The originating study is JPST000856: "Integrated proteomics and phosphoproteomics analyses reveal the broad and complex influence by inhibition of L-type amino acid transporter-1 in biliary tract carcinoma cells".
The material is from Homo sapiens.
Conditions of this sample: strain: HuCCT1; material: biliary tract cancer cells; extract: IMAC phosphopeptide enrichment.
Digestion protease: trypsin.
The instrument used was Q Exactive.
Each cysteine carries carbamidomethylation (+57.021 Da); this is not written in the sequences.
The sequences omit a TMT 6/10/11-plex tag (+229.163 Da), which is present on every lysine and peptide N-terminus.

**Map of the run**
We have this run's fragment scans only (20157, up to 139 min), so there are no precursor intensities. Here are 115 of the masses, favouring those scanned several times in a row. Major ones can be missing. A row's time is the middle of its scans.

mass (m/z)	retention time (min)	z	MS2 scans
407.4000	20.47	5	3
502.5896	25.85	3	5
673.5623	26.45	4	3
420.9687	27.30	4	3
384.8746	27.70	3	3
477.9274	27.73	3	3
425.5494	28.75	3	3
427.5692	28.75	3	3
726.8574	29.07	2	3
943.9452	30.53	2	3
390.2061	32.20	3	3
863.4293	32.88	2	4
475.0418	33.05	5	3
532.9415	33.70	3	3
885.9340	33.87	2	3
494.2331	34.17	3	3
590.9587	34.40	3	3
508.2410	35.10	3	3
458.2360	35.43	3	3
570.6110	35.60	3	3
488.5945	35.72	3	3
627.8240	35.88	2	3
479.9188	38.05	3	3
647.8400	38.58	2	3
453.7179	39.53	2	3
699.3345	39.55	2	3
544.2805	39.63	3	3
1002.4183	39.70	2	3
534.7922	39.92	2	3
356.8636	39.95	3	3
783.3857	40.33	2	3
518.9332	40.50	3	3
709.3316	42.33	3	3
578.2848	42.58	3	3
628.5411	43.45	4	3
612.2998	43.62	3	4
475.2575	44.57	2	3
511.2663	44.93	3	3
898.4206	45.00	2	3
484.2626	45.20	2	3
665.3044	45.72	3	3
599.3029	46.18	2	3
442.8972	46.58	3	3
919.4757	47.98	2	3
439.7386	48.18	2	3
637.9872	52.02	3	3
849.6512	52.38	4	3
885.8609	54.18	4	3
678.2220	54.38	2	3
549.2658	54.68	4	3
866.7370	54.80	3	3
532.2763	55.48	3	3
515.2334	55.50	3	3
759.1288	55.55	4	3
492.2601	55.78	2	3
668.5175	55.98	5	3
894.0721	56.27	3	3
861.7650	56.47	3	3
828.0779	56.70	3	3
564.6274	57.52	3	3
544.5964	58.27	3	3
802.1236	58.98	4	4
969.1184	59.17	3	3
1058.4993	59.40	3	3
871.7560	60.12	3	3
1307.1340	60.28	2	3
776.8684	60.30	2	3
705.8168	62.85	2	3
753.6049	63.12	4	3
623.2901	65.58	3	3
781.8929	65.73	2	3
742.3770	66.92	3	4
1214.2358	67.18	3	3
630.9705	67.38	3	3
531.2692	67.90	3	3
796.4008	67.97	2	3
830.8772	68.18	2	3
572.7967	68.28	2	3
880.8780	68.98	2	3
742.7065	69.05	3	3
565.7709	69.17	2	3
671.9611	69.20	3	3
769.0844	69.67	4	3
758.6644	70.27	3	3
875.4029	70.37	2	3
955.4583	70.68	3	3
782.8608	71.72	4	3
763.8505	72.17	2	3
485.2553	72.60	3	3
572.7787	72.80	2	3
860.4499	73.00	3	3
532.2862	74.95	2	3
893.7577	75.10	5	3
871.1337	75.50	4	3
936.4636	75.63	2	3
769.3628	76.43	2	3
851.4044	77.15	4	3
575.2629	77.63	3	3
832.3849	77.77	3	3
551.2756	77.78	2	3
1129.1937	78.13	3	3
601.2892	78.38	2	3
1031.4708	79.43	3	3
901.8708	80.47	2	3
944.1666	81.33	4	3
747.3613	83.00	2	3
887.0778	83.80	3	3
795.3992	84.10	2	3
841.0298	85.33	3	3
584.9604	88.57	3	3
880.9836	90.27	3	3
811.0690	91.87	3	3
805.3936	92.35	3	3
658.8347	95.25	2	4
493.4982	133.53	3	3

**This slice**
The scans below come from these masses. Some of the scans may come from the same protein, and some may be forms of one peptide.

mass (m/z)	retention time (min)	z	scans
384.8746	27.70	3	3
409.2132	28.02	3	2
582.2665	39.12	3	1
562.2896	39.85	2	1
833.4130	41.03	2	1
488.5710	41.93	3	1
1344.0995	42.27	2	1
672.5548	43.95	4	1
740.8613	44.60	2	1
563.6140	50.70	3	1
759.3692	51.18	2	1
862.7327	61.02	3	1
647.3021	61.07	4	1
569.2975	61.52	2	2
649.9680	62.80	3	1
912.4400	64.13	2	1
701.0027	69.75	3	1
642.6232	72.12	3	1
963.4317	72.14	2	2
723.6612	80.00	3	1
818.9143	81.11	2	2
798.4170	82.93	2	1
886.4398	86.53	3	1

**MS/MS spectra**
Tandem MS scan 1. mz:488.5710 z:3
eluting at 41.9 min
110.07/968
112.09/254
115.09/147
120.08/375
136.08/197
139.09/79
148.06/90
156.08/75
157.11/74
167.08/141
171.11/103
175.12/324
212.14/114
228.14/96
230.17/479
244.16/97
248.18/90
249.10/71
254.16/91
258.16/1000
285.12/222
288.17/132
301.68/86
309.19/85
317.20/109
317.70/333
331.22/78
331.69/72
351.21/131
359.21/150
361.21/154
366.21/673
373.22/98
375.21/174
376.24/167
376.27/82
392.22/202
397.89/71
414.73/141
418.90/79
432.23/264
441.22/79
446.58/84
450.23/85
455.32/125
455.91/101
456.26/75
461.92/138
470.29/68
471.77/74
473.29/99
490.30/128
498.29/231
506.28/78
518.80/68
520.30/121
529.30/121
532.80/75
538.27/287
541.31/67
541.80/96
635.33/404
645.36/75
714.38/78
Peptide: no confident match

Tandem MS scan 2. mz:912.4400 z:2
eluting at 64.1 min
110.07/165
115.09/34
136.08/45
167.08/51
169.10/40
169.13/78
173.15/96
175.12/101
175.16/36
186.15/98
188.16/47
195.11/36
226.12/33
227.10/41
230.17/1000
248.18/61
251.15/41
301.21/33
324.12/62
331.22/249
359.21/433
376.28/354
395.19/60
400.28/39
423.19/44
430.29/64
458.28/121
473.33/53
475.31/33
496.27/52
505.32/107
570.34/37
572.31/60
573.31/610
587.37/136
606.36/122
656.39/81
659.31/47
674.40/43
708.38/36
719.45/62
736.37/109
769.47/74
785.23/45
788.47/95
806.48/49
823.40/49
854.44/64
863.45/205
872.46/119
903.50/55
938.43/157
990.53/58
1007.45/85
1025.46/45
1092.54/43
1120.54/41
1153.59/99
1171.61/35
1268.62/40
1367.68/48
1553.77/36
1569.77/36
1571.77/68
Peptide: EVDYSDS[Phospho]LTEK (99%)
Source protein: SWI/SNF-related matrix-associated actin-dependent regulator of chromatin subfamily A member 4 (SMARCA4, P51532)
Matched peaks: Imm-Y (136.08), tag ion (230.17), a1 (331.22), b1 (359.21), y1 (376.28), a2 (430.29), b2 (458.28), y2 (505.32), b3 (573.31), y3 (606.36), a4 (708.38), y4 (719.45), b4 (736.37), y5-H3PO4 (788.47), b5 (823.40), parent-H3PO4++ (863.45), y6-H3PO4 (903.50), b6 (938.43), y7-H3PO4 (990.53), b7-H3PO4 (1007.45), b8-H3PO4 (1120.54), y8-H3PO4 (1153.59), y9-H3PO4 (1268.62), y10-H3PO4 (1367.68)

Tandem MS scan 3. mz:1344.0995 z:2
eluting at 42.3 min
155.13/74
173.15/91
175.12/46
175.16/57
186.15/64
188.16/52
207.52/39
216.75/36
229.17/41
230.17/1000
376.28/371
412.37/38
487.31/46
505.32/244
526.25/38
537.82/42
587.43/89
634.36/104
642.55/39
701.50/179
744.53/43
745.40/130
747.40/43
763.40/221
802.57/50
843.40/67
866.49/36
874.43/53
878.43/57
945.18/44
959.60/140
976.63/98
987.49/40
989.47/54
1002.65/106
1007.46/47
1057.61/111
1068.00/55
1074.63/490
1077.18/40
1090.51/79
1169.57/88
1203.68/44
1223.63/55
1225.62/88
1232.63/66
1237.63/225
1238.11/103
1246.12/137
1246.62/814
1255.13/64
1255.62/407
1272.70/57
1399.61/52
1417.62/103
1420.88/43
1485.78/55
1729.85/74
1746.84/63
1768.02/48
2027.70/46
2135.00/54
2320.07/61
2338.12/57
Peptide: KRSEDES[Phospho]ET[Phospho]EDEEEK (99%)
Source protein: DNA replication licensing factor MCM3 (MCM3, P25205)
Matched peaks: tag ion (230.17), y1 (376.28), y2-H2O (487.31), y2 (505.32), b1 (587.43), y3 (634.36), y4-H2O (745.40), y4 (763.40), a3 (802.57), y5 (878.43), b4 (959.60), y6-H2O (989.47), y6 (1007.46), b5-NH3 (1057.61), b5 (1074.63), y7-H3PO4 (1090.51), b6 (1203.68), b7-H3PO4 (1272.70)

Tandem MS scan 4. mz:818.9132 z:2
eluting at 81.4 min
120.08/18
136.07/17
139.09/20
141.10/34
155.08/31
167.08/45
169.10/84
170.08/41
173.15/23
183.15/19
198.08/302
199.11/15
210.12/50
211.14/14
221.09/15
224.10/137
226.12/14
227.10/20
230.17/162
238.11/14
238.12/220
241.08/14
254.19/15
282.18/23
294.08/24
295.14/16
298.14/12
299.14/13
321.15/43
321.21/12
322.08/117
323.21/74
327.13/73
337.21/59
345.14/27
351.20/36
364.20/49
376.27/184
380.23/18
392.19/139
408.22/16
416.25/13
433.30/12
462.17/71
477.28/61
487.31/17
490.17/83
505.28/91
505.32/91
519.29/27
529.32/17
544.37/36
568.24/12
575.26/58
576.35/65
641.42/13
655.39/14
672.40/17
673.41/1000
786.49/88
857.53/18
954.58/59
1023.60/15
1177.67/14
Peptide: no reliable match

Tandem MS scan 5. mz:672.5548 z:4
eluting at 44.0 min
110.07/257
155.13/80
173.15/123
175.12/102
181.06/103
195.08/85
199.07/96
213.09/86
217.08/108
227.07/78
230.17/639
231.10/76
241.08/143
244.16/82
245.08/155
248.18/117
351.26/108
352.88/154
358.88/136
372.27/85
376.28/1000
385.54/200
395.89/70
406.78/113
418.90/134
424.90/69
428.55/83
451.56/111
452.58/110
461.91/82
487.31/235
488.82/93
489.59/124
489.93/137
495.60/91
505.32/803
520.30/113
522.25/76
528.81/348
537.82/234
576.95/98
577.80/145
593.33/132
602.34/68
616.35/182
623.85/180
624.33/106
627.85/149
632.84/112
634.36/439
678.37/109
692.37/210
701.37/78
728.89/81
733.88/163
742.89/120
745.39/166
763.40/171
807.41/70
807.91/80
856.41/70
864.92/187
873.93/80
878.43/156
The same neutral mass as scan 3, in a different charge state, but 2 min later. A modification may sit on another residue here, which would move the fragments between the two sites. The peaks in common include scan 3's y1, y2, y3, y4 and y5.
Peptide: KRS[Phospho]EDESET[Phospho]EDEEEK (80%); KRS[Phospho]EDES[Phospho]ETEDEEEK (15%)
Source protein: DNA replication licensing factor MCM3 (MCM3, P25205)
Matched peaks, assuming the first: internal-ES-H2O (199.07), internal-ES (217.08), internal-ED-H2O (227.07), tag ion (230.17), y2-H2O++ (244.16), internal-ED (245.08), b2++ (372.27), y1 (376.28), b5+++ (385.54), b3-H3PO4++ (406.78), b6+++ (428.55), y2-H2O (487.31), y2 (505.32), b5-H3PO4++ (528.81), b5++ (577.80), b6-H3PO4++ (593.33), y3-H2O (616.35), y3 (634.36), b8-H3PO4++ (701.37), y4-H2O (745.39), y4 (763.40), y5 (878.43)

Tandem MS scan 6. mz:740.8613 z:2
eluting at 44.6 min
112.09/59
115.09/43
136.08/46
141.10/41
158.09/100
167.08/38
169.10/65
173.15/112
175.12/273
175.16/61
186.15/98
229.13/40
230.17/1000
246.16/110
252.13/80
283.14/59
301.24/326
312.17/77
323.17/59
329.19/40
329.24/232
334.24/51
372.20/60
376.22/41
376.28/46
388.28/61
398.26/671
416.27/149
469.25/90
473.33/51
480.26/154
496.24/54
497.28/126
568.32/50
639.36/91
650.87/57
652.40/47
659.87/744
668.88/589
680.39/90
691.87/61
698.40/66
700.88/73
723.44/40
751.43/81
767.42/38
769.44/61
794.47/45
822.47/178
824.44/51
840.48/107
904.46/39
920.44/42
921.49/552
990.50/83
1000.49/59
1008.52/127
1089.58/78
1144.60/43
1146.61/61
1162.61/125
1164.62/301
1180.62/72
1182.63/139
Peptide: VS[Phospho]TDAFYGRR (45%); VST[Phospho]DAFYGRR (30%); VSTDAFY[Phospho]GRR (10%)
Source protein: Junctional cadherin 5-associated protein (JCAD, Q9P266)
Matched peaks, assuming the first: Imm-R-NH3 (112.09), Imm-Y (136.08), y1-NH3 (158.09), y1 (175.12), tag ion (230.17), a1 (301.24), b1 (329.24), b2-H3PO4 (398.26), b2 (496.24), parent-H3PO4++ (691.87)

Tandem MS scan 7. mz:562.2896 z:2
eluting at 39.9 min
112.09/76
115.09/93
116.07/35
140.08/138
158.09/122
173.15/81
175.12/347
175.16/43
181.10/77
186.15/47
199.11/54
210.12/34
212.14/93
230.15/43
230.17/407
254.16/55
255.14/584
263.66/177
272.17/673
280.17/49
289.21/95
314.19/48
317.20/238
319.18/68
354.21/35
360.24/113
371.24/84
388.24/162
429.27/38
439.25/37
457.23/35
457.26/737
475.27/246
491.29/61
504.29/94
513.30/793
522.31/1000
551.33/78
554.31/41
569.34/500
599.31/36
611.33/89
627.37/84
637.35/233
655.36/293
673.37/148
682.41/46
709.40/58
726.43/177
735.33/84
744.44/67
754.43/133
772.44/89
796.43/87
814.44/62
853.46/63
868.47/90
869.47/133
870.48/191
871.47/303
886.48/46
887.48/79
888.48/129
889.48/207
Peptide: SAS[Phospho]PTVPR (99%)
Source protein: Envoplakin (EVPL, Q92817)
Matched peaks: Imm-R-NH3 (112.09), y1-NH3 (158.09), y1 (175.12), internal-PT-H2O (181.10), internal-PT (199.11), tag ion (230.17), y2-H2O (254.16), y2-NH3 (255.14), y2 (272.17), a1 (289.21), b1 (317.20), y3-NH3 (354.21), a2 (360.24), y3 (371.24), b2 (388.24), b3-H3PO4 (457.26), parent-H3PO4++ (513.30), y5-H2O (551.33), b4-H3PO4 (554.31), y5 (569.34), b5-H3PO4 (655.36), y7-H3PO4 (709.40), b5-H2O (735.33), b6-H3PO4 (754.43)

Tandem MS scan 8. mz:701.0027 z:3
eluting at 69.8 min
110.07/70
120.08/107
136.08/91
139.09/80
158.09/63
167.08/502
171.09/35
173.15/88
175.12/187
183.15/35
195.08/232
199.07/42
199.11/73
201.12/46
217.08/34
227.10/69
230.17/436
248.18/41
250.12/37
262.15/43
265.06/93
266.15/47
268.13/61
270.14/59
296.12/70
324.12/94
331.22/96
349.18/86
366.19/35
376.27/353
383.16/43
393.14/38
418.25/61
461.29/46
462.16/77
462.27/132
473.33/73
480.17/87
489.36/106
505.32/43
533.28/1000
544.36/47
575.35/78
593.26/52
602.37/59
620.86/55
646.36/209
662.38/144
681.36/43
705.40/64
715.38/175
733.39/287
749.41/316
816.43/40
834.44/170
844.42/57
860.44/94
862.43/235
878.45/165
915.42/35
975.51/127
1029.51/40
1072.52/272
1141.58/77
Peptide: TSDISEPS[Phospho]PESSILSSR (99%)
Source protein: Calmin (CLMN, Q96JQ2)
Matched peaks: y1-NH3 (158.09), y1 (175.12), internal-SE-H2O (199.07), internal-EP-CO (199.11), internal-IS (201.12), internal-SE (217.08), internal-EP (227.10), tag ion (230.17), y2 (262.15), internal-PS[Phospho] (265.06), b1 (331.22), y3 (349.18), b2 (418.25), y4 (462.27), b3 (533.28), y5 (575.35), b4 (646.36), y6 (662.38), a5 (705.40), b5-H2O (715.38), b5 (733.39), y7 (749.41), a6 (834.44), b6-H2O (844.42), y8-H2O (860.44), b6 (862.43), y8 (878.45), y9 (975.51), y11-H3PO4 (1141.58)

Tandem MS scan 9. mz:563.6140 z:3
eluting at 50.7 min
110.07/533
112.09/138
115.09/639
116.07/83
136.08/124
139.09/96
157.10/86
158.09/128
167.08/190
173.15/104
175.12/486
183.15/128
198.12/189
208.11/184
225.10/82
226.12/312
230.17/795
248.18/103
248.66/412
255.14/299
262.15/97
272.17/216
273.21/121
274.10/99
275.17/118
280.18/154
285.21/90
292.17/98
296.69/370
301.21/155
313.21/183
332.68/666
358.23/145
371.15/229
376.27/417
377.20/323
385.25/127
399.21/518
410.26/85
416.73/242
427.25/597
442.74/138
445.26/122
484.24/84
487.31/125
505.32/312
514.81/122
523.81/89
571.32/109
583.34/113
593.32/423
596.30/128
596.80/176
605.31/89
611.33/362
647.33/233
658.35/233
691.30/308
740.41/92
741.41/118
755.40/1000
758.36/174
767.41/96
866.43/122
Peptide: AGSPS[Phospho]PQPSGELPR (60%); AGS[Phospho]PSPQPSGELPR (35%)
Source protein: Rho GTPase-activating protein 45 (ARHGAP45, Q92619)
Matched peaks, assuming the first: Imm-R-NH3 (112.09), y1-NH3 (158.09), y1 (175.12), tag ion (230.17), y2-NH3 (255.14), y2 (272.17), a1 (273.21), internal-SGE (274.10), b1 (301.21), b2 (358.23), internal-PSGE (371.15), y3 (385.25), b3-H2O (427.25), b3 (445.26), internal-PSGEL (484.24), y5 (571.32), b5-H3PO4 (611.33), y6 (658.35), b5-H2O (691.30), y7 (755.40), y8-NH3 (866.43)

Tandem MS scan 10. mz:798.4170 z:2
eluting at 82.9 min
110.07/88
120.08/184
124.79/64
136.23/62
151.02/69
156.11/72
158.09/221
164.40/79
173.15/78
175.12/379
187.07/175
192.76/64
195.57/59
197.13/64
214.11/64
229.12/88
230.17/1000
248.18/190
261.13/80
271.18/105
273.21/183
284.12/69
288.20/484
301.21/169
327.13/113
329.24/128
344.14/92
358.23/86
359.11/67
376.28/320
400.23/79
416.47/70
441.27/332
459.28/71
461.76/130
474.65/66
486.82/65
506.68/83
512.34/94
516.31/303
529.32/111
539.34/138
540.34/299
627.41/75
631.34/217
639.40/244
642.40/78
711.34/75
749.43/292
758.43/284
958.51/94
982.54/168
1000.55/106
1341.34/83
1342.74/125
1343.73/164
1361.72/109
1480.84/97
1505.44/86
Peptide: AGT[Phospho]VVLDDVELR (99%)
Source protein: DNA replication licensing factor MCM3 (MCM3, P25205)
Matched peaks: y1-NH3 (158.09), y1 (175.12), tag ion (230.17), y2-NH3 (271.18), a1 (273.21), y2 (288.20), b1 (301.21), internal-LDD (344.14), b2 (358.23), b3-H3PO4 (441.27), y4 (516.31), b4-H3PO4 (540.34), y5 (631.34), b5-H3PO4 (639.40), parent-H3PO4++ (749.43), y8 (958.51), b8-H3PO4 (982.54)

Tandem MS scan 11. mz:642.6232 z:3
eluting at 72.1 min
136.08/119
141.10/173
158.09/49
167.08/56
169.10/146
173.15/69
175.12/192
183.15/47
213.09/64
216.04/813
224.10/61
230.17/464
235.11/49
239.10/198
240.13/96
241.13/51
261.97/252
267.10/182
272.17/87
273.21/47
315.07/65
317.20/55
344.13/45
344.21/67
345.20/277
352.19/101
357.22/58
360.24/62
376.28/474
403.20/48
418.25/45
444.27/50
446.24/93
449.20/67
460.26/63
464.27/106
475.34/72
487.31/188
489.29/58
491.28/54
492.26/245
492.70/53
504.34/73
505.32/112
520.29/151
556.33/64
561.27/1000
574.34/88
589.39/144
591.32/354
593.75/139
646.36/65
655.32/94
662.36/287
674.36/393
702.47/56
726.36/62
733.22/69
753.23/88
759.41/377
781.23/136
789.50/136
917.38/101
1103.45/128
Peptide: SEDIY[Phospho]ADPAAYVM[Oxidation]R (99%)
Source protein: Pleckstrin homology domain-containing family A member 6 (PLEKHA6, Q9Y2H5)
Matched peaks: Imm-Y (136.08), y1-NH3 (158.09), y1 (175.12), Imm-Y(ph) (216.04), tag ion (230.17), internal-PAA (240.13), b1 (317.20), y3-CH4SO (357.22), internal-PAAY (403.20), a2 (418.25), b2 (446.24), y4-CH4SO (520.29), b3 (561.27), y5-CH4SO (591.32), a4 (646.36), y5 (655.32), y6-CH4SO (662.36), b4 (674.36), y6 (726.36), y7-CH4SO (759.41), b5 (917.38), b7 (1103.45)

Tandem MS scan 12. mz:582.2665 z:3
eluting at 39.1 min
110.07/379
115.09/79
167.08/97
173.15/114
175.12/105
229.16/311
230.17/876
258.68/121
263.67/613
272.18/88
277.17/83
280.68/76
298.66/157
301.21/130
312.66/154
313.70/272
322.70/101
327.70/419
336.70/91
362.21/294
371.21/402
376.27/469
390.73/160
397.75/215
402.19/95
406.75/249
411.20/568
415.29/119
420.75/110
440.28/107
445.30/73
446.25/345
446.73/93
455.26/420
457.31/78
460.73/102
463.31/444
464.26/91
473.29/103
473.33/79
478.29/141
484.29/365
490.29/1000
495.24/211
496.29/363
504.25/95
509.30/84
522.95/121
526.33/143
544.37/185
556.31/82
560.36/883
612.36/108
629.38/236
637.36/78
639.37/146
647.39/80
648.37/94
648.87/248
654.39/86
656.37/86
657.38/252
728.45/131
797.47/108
Peptide: ARS[Phospho]QS[Phospho]VS[Phospho]PSK (99%)
Source protein: Splicing factor, suppressor of white-apricot homolog (SFSWAP, Q12872)
Matched peaks: b2++ (229.16), tag ion (230.17), b3-H3PO4++ (263.67), y3++ (280.68), b1 (301.21), b3++ (312.66), b4-H3PO4++ (327.70), y1 (376.27), b5-H3PO4++ (411.20), b2-NH3 (440.28), y2-H2O (445.30), b2 (457.31), b6-H3PO4++ (460.73), y2 (463.31), b3-H3PO4 (526.33), y3 (560.36), y4-H3PO4 (629.38), b4-H3PO4 (654.39), y5-H3PO4 (728.45)

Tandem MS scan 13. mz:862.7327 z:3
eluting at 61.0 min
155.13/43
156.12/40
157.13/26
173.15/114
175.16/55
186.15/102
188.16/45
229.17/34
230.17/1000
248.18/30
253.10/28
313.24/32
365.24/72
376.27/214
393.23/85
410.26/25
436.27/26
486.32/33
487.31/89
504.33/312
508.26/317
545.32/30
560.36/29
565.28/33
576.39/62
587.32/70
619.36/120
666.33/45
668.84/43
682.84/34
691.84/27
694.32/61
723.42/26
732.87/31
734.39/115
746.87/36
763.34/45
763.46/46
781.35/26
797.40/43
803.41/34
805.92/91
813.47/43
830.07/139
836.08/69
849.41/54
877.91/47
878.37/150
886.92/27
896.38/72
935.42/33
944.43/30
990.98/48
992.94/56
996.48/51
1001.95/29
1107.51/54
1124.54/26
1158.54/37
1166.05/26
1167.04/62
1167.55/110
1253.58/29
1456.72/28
Peptide: YDGES[Phospho]DKEQFDDDQK (99%)
Source protein: Calmodulin-regulated spectrin-associated protein 2 (CAMSAP2, Q08AD1)
Matched peaks: tag ion (230.17), a1 (365.24), y1 (376.27), b1 (393.23), y2-H2O (486.32), y2-NH3 (487.31), y2 (504.33), b2 (508.26), b3 (565.28), y3 (619.36), a4 (666.33), b8-H3PO4++ (682.84), b4 (694.32), y4 (734.39), b9-H3PO4++ (746.87), b5-H3PO4 (763.34), y9-NH3++ (797.40), y9++ (805.92), parent-H3PO4+++ (830.07), y5 (849.41), b11-H3PO4++ (877.91), b6-H3PO4 (878.37), b12-H3PO4++ (935.42), y13-H3PO4++ (990.98), b13-H3PO4++ (992.94), y6 (996.48), y7-NH3 (1107.51), y7 (1124.54), y8 (1253.58)

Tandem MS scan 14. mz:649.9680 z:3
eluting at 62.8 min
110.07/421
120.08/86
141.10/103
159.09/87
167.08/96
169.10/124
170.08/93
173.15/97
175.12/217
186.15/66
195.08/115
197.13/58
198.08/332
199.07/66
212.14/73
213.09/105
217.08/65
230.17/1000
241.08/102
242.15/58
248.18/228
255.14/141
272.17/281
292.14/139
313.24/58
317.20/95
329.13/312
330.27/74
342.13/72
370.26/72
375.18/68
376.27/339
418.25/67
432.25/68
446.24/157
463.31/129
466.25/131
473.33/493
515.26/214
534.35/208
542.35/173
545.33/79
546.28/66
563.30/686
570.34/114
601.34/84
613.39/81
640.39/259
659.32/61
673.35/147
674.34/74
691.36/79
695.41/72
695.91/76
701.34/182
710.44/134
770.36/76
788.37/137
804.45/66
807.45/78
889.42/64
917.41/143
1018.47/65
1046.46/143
Peptide: SESWS[Phospho]EELQPGHPR (65%); SES[Phospho]WSEELQPGHPR (35%)
Source protein: Junctional cadherin 5-associated protein (JCAD, Q9P266)
Matched peaks, assuming the first: Imm-H (110.07), Imm-W (159.09), y1 (175.12), tag ion (230.17), y2-NH3 (255.14), y2 (272.17), internal-PGH (292.14), b1 (317.20), a2 (418.25), b2 (446.24), y4 (466.25), b3-H2O (515.26), y5-NH3 (546.28), y5 (563.30), y11-H3PO4++ (659.32), y6-NH3 (674.34), y6 (691.36), b4-H2O (701.34), b5-H3PO4 (788.37), y7 (804.45), b6-H3PO4 (917.41), b7-H3PO4 (1046.46)

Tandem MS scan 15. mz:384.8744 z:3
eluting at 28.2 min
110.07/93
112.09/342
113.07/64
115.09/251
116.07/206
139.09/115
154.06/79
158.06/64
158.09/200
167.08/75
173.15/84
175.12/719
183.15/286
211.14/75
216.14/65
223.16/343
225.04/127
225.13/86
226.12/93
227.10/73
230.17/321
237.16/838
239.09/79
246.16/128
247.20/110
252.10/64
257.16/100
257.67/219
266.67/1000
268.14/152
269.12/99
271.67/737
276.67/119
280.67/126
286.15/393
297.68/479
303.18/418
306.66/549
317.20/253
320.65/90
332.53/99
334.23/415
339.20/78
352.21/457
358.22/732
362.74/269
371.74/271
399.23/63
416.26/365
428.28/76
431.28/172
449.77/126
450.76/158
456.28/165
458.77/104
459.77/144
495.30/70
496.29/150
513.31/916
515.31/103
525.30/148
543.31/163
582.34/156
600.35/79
Peptide: unidentified

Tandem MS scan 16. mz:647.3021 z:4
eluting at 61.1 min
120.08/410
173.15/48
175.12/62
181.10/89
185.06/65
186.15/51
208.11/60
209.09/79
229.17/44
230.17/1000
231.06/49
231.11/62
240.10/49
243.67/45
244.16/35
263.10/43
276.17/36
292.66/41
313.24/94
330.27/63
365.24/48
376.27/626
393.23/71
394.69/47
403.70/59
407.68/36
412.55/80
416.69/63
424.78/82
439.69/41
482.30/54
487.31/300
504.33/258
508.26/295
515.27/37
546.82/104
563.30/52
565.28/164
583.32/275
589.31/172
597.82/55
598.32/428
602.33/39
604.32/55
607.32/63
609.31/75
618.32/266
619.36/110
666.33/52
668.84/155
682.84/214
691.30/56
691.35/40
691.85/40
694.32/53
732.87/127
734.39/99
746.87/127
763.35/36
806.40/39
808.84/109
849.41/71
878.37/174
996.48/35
Same neutral mass as scan 13, in a different charge state and at about the same time. The peaks in common include that scan's b3, b4, y1, y2, y3, y4, y5 and y6.
Peptide: YDGES[Phospho]DKEQFDDDQK (99%)
Source protein: Calmodulin-regulated spectrin-associated protein 2 (CAMSAP2, Q08AD1)
Matched peaks: Imm-F (120.08), tag ion (230.17), internal-DD (231.06), y2-NH3++ (244.16), internal-FD (263.10), a1 (365.24), y1 (376.27), b1 (393.23), y2-NH3 (487.31), y2 (504.33), b2 (508.26), b3 (565.28), y3-NH3 (602.33), b7-H3PO4++ (618.32), y3 (619.36), a4 (666.33), b8-H3PO4++ (682.84), b4 (694.32), y4 (734.39), b9-H3PO4++ (746.87), b5-H3PO4 (763.35), y5 (849.41), b6-H3PO4 (878.37), y6 (996.48)

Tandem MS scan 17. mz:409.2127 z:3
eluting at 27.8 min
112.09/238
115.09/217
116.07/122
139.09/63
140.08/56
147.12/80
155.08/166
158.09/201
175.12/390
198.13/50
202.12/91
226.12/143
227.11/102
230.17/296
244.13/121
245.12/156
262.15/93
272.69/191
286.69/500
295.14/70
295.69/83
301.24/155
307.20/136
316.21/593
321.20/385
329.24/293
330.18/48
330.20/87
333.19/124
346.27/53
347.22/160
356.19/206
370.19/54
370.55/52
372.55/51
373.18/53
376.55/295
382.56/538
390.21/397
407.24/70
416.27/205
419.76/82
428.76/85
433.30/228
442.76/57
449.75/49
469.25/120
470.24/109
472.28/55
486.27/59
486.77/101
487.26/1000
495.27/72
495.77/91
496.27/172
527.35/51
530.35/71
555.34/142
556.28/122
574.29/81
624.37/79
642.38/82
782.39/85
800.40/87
Peptide: VSRS[Phospho]PGASR (99%)
Source protein: Splicing factor, suppressor of white-apricot homolog (SFSWAP, Q12872)
Matched peaks: Imm-R-NH3 (112.09), internal-PG (155.08), y1-NH3 (158.09), y1 (175.12), internal-PGA (226.12), tag ion (230.17), y5++ (244.13), y2-NH3 (245.12), y2 (262.15), b3++ (286.69), a1 (301.24), b4-H3PO4++ (321.20), b1 (329.24), y3 (333.19), b4++ (370.19), y4-NH3 (373.18), parent-H3PO4+++ (376.55), y4 (390.21), b2 (416.27), y5-H2O (469.25), y5-NH3 (470.24), y5 (487.26), b3-NH3 (555.34), y6-H3PO4 (556.28)

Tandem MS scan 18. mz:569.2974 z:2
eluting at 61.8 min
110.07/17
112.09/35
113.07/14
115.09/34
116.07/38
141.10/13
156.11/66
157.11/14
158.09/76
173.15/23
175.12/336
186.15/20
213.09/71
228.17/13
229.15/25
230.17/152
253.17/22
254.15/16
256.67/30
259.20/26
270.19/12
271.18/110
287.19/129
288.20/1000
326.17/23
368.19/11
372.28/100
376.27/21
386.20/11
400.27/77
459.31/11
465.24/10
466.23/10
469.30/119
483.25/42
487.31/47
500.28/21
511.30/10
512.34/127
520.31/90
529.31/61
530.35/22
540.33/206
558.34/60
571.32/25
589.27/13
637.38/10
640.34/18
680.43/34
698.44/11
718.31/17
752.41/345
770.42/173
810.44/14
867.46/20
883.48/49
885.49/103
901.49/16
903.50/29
Peptide: GLS[Phospho]APDLR (99%)
Source protein: Junctional cadherin 5-associated protein (JCAD, Q9P266)
Matched peaks: Imm-R-NH3 (112.09), y1-H2O (157.11), y1-NH3 (158.09), y1 (175.12), internal-PD (213.09), tag ion (230.17), a1 (259.20), y2-H2O (270.19), y2-NH3 (271.18), b1 (287.19), y2 (288.20), internal-PDL (326.17), a2 (372.28), y3-NH3 (386.20), b2 (400.27), b3-H3PO4 (469.30), y4-NH3 (483.25), y4 (500.28), parent-H3PO4++ (520.31), b4-H3PO4 (540.33), y5 (571.32), b5-H3PO4 (637.38), y6-H3PO4 (640.34), b6-H3PO4 (752.41)

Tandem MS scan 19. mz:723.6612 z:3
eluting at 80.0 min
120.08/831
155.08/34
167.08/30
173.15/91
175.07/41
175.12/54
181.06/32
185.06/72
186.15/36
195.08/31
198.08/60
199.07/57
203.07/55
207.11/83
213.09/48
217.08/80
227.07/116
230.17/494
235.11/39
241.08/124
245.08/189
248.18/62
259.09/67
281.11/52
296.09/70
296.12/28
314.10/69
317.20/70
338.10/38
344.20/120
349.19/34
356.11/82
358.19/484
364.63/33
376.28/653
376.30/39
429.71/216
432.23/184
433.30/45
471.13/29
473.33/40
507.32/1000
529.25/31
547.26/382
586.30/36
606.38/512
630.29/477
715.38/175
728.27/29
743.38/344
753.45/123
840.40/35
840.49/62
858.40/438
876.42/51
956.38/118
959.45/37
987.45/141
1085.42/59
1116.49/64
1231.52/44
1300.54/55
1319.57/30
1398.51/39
Peptide: SDDT[Phospho]LDEEDSFVMK (99%)
Source protein: Death-associated protein kinase 1 (DAPK1, P53355)
Matched peaks: Imm-F (120.08), internal-DS-CO (175.07), internal-DS-H2O (185.06), internal-DS (203.07), internal-SF-CO (207.11), internal-DE-CO (217.08), internal-DE-H2O (227.07), tag ion (230.17), internal-SF (235.11), internal-EE-H2O (241.08), internal-DE (245.08), internal-EE (259.09), b1 (317.20), y1 (376.28), b2 (432.23), y2 (507.32), b3-H2O (529.25), b3 (547.26), y3 (606.38), b4-H3PO4 (630.29), b4 (728.27), b5-H3PO4 (743.38), y4 (753.45), y5 (840.49), b6-H3PO4 (858.40), b6 (956.38), b7-H3PO4 (987.45), b7 (1085.42), b8-H3PO4 (1116.49), b9-H3PO4 (1231.52), b10-H2O (1398.51)

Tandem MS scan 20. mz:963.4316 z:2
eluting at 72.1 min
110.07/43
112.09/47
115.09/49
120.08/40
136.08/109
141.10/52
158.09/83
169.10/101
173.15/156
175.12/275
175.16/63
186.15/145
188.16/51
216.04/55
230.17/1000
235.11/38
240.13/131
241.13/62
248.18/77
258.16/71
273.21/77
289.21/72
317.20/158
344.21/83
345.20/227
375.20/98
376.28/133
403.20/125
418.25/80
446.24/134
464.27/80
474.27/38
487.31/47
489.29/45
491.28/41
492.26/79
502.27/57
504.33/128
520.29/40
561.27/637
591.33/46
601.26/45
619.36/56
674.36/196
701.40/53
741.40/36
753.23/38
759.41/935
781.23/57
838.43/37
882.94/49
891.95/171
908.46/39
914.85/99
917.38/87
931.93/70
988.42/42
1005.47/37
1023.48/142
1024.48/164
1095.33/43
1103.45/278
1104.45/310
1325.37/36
The same neutral mass as scan 11, in a different charge state and at about the same time. Recurring here: scan 11's b1, b2, b3, b4, b5, b7 and y1.
Peptide: SEDIY[Phospho]ADPAAYVM[Oxidation]R (98%)
Source protein: Pleckstrin homology domain-containing family A member 6 (PLEKHA6, Q9Y2H5)
Matched peaks: Imm-R-NH3 (112.09), Imm-Y (136.08), y1-NH3 (158.09), y1 (175.12), Imm-Y(ph) (216.04), tag ion (230.17), internal-PAA (240.13), y2-CH4SO (258.16), a1 (289.21), b1 (317.20), internal-PAAY (403.20), a2 (418.25), b2 (446.24), internal-PAAYV (502.27), y4-CH4SO (520.29), b3 (561.27), y5-CH4SO (591.33), b4 (674.36), y7-CH4SO (759.41), b5 (917.38), b6 (988.42), b7 (1103.45), b7 M+1 (1104.45)

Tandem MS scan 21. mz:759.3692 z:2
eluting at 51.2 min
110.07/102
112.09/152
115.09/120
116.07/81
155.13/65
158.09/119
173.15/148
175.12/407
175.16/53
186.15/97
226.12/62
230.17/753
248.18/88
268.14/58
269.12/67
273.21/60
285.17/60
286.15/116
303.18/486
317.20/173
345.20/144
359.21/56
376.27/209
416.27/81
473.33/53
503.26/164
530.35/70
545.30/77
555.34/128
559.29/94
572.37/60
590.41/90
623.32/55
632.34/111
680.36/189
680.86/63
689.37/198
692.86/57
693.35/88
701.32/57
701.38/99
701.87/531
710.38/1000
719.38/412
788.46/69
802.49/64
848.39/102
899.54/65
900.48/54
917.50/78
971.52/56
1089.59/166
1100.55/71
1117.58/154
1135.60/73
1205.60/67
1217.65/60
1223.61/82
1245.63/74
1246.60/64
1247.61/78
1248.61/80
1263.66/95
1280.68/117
Peptide: SVRFS[Phospho]EAEQR (99%)
Source protein: DNA replication licensing factor MCM7 (MCM7, P33993)
Matched peaks: Imm-R-NH3 (112.09), y1-NH3 (158.09), y1 (175.12), tag ion (230.17), y2-H2O (285.17), y2-NH3 (286.15), y2 (303.18), b1 (317.20), b2 (416.27), y4 (503.26), b3-NH3 (555.34), b8-H3PO4++ (559.29), b3 (572.37), b9-H3PO4++ (623.32), y6-H3PO4 (701.32), parent-H3PO4++ (710.38), b5-H3PO4 (788.46), y7-H3PO4 (848.39), b6-H3PO4 (917.50), b8-H3PO4 (1117.58), b9-H3PO4 (1245.63)

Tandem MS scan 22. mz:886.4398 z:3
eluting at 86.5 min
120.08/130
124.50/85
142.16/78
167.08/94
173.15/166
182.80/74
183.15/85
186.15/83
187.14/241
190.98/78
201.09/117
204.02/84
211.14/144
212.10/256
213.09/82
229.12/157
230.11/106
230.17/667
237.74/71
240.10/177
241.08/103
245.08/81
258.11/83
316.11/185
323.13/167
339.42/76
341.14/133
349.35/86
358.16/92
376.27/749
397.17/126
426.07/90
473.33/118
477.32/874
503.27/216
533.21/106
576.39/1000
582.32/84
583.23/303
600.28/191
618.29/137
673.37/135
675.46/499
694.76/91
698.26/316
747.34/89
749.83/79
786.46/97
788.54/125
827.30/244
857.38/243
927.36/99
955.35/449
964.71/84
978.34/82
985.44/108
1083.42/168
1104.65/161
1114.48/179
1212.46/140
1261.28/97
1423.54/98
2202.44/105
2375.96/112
Peptide: S[Phospho]GEDEQQEQTIAEDLVVTK (99%)
Source protein: Proliferation-associated protein 2G4 (PA2G4, Q9UQ80)
Matched peaks: internal-AE (201.09), internal-QT-H2O (212.10), internal-DL (229.12), internal-QT (230.11), tag ion (230.17), internal-EQ-H2O (240.10), internal-ED (245.08), internal-EQ (258.11), internal-AED (316.11), internal-EDL (358.16), y1 (376.27), b1 (397.17), y2 (477.32), y3 (576.39), b3 (583.23), b4-H3PO4 (600.28), y4 (675.46), b4 (698.26), y5 (788.54), b5 (827.30), b6-H3PO4 (857.38), a6 (927.36), b6 (955.35), b7-H3PO4 (985.44), b7 (1083.42), b8-H3PO4 (1114.48), b8 (1212.46)

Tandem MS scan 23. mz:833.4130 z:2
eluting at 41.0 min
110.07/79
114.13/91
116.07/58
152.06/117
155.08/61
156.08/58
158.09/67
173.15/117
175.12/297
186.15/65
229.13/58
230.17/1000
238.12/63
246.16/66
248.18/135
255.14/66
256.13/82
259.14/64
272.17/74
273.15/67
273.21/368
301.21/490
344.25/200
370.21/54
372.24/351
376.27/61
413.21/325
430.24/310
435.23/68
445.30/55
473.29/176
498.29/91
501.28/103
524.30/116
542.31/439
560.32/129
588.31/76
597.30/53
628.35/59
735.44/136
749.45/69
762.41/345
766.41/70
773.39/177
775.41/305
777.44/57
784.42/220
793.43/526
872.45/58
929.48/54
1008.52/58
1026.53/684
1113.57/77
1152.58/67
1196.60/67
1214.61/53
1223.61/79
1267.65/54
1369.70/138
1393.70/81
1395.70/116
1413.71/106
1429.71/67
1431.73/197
Peptide: AATS[Phospho]PGVGQSAPGTR (99%)
Source protein: Protein Jade-1 (JADE1, Q6IE81)
Matched peaks: internal-PG (155.08), y1-NH3 (158.09), y1 (175.12), tag ion (230.17), internal-SAP-H2O (238.12), internal-SAP (256.13), y2-NH3 (259.14), a1 (273.21), b1 (301.21), a2 (344.25), b2 (372.24), y4-NH3 (413.21), y4 (430.24), a3 (445.30), b3 (473.29), y5 (501.28), b4-H3PO4 (542.31), y6 (588.31), y8 (773.39), parent-H3PO4++ (784.42), y9 (872.45), y10 (929.48), y11-H2O (1008.52), y11 (1026.53), y13-H3PO4 (1196.60), y14-H3PO4 (1267.65)

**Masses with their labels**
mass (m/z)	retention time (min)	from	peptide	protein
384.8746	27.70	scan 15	unlabelled	-
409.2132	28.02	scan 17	VSRS[Phospho]PGASR	SFSWAP
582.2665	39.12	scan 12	ARS[Phospho]QS[Phospho]VS[Phospho]PSK	SFSWAP
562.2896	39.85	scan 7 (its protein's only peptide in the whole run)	SAS[Phospho]PTVPR	EVPL (rests on one peptide)
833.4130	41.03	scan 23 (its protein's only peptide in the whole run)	AATS[Phospho]PGVGQSAPGTR	JADE1 (rests on one peptide)
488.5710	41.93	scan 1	unlabelled	-
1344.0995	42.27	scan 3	KRSEDES[Phospho]ET[Phospho]EDEEEK	MCM3
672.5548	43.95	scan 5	KRS[Phospho]EDESET[Phospho]EDEEEK (site uncertain)	MCM3
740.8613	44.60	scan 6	VS[Phospho]TDAFYGRR (site uncertain)	JCAD
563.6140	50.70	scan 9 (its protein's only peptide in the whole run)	AGSPS[Phospho]PQPSGELPR (site uncertain)	ARHGAP45 (rests on one peptide)
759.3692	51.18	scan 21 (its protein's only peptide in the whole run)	SVRFS[Phospho]EAEQR	MCM7 (rests on one peptide)
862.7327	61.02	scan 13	YDGES[Phospho]DKEQFDDDQK	CAMSAP2
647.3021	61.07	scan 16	YDGES[Phospho]DKEQFDDDQK	CAMSAP2
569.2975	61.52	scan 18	GLS[Phospho]APDLR	JCAD
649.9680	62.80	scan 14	SESWS[Phospho]EELQPGHPR (site uncertain)	JCAD
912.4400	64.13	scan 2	EVDYSDS[Phospho]LTEK	SMARCA4
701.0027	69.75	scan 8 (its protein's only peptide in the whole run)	TSDISEPS[Phospho]PESSILSSR	CLMN (rests on one peptide)
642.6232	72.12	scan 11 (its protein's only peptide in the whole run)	SEDIY[Phospho]ADPAAYVM[Oxidation]R	PLEKHA6 (rests on one peptide)
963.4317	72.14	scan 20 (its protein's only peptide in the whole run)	SEDIY[Phospho]ADPAAYVM[Oxidation]R	PLEKHA6 (rests on one peptide)
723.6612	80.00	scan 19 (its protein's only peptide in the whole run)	SDDT[Phospho]LDEEDSFVMK	DAPK1 (rests on one peptide)
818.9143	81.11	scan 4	unlabelled	-
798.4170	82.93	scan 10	AGT[Phospho]VVLDDVELR	MCM3
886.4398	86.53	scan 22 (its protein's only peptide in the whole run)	S[Phospho]GEDEQQEQTIAEDLVVTK	PA2G4 (rests on one peptide)

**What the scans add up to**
- Scans 3, 5 and 10: 2 peptides of DNA replication licensing factor MCM3 (MCM3, P25205). These scans cover residues 2-13 and 666-680 of its 808 residues.
- Scans 6, 14 and 18: 3 peptides of Junctional cadherin 5-associated protein (JCAD, Q9P266). These scans cover residues 913-926, 1042-1049 and 1140-1149 of its 1359 residues.
- Scans 12 and 17: 2 peptides of Splicing factor, suppressor of white-apricot homolog (SFSWAP, Q12872). These scans cover residues 831-839 and 864-873 of its 951 residues.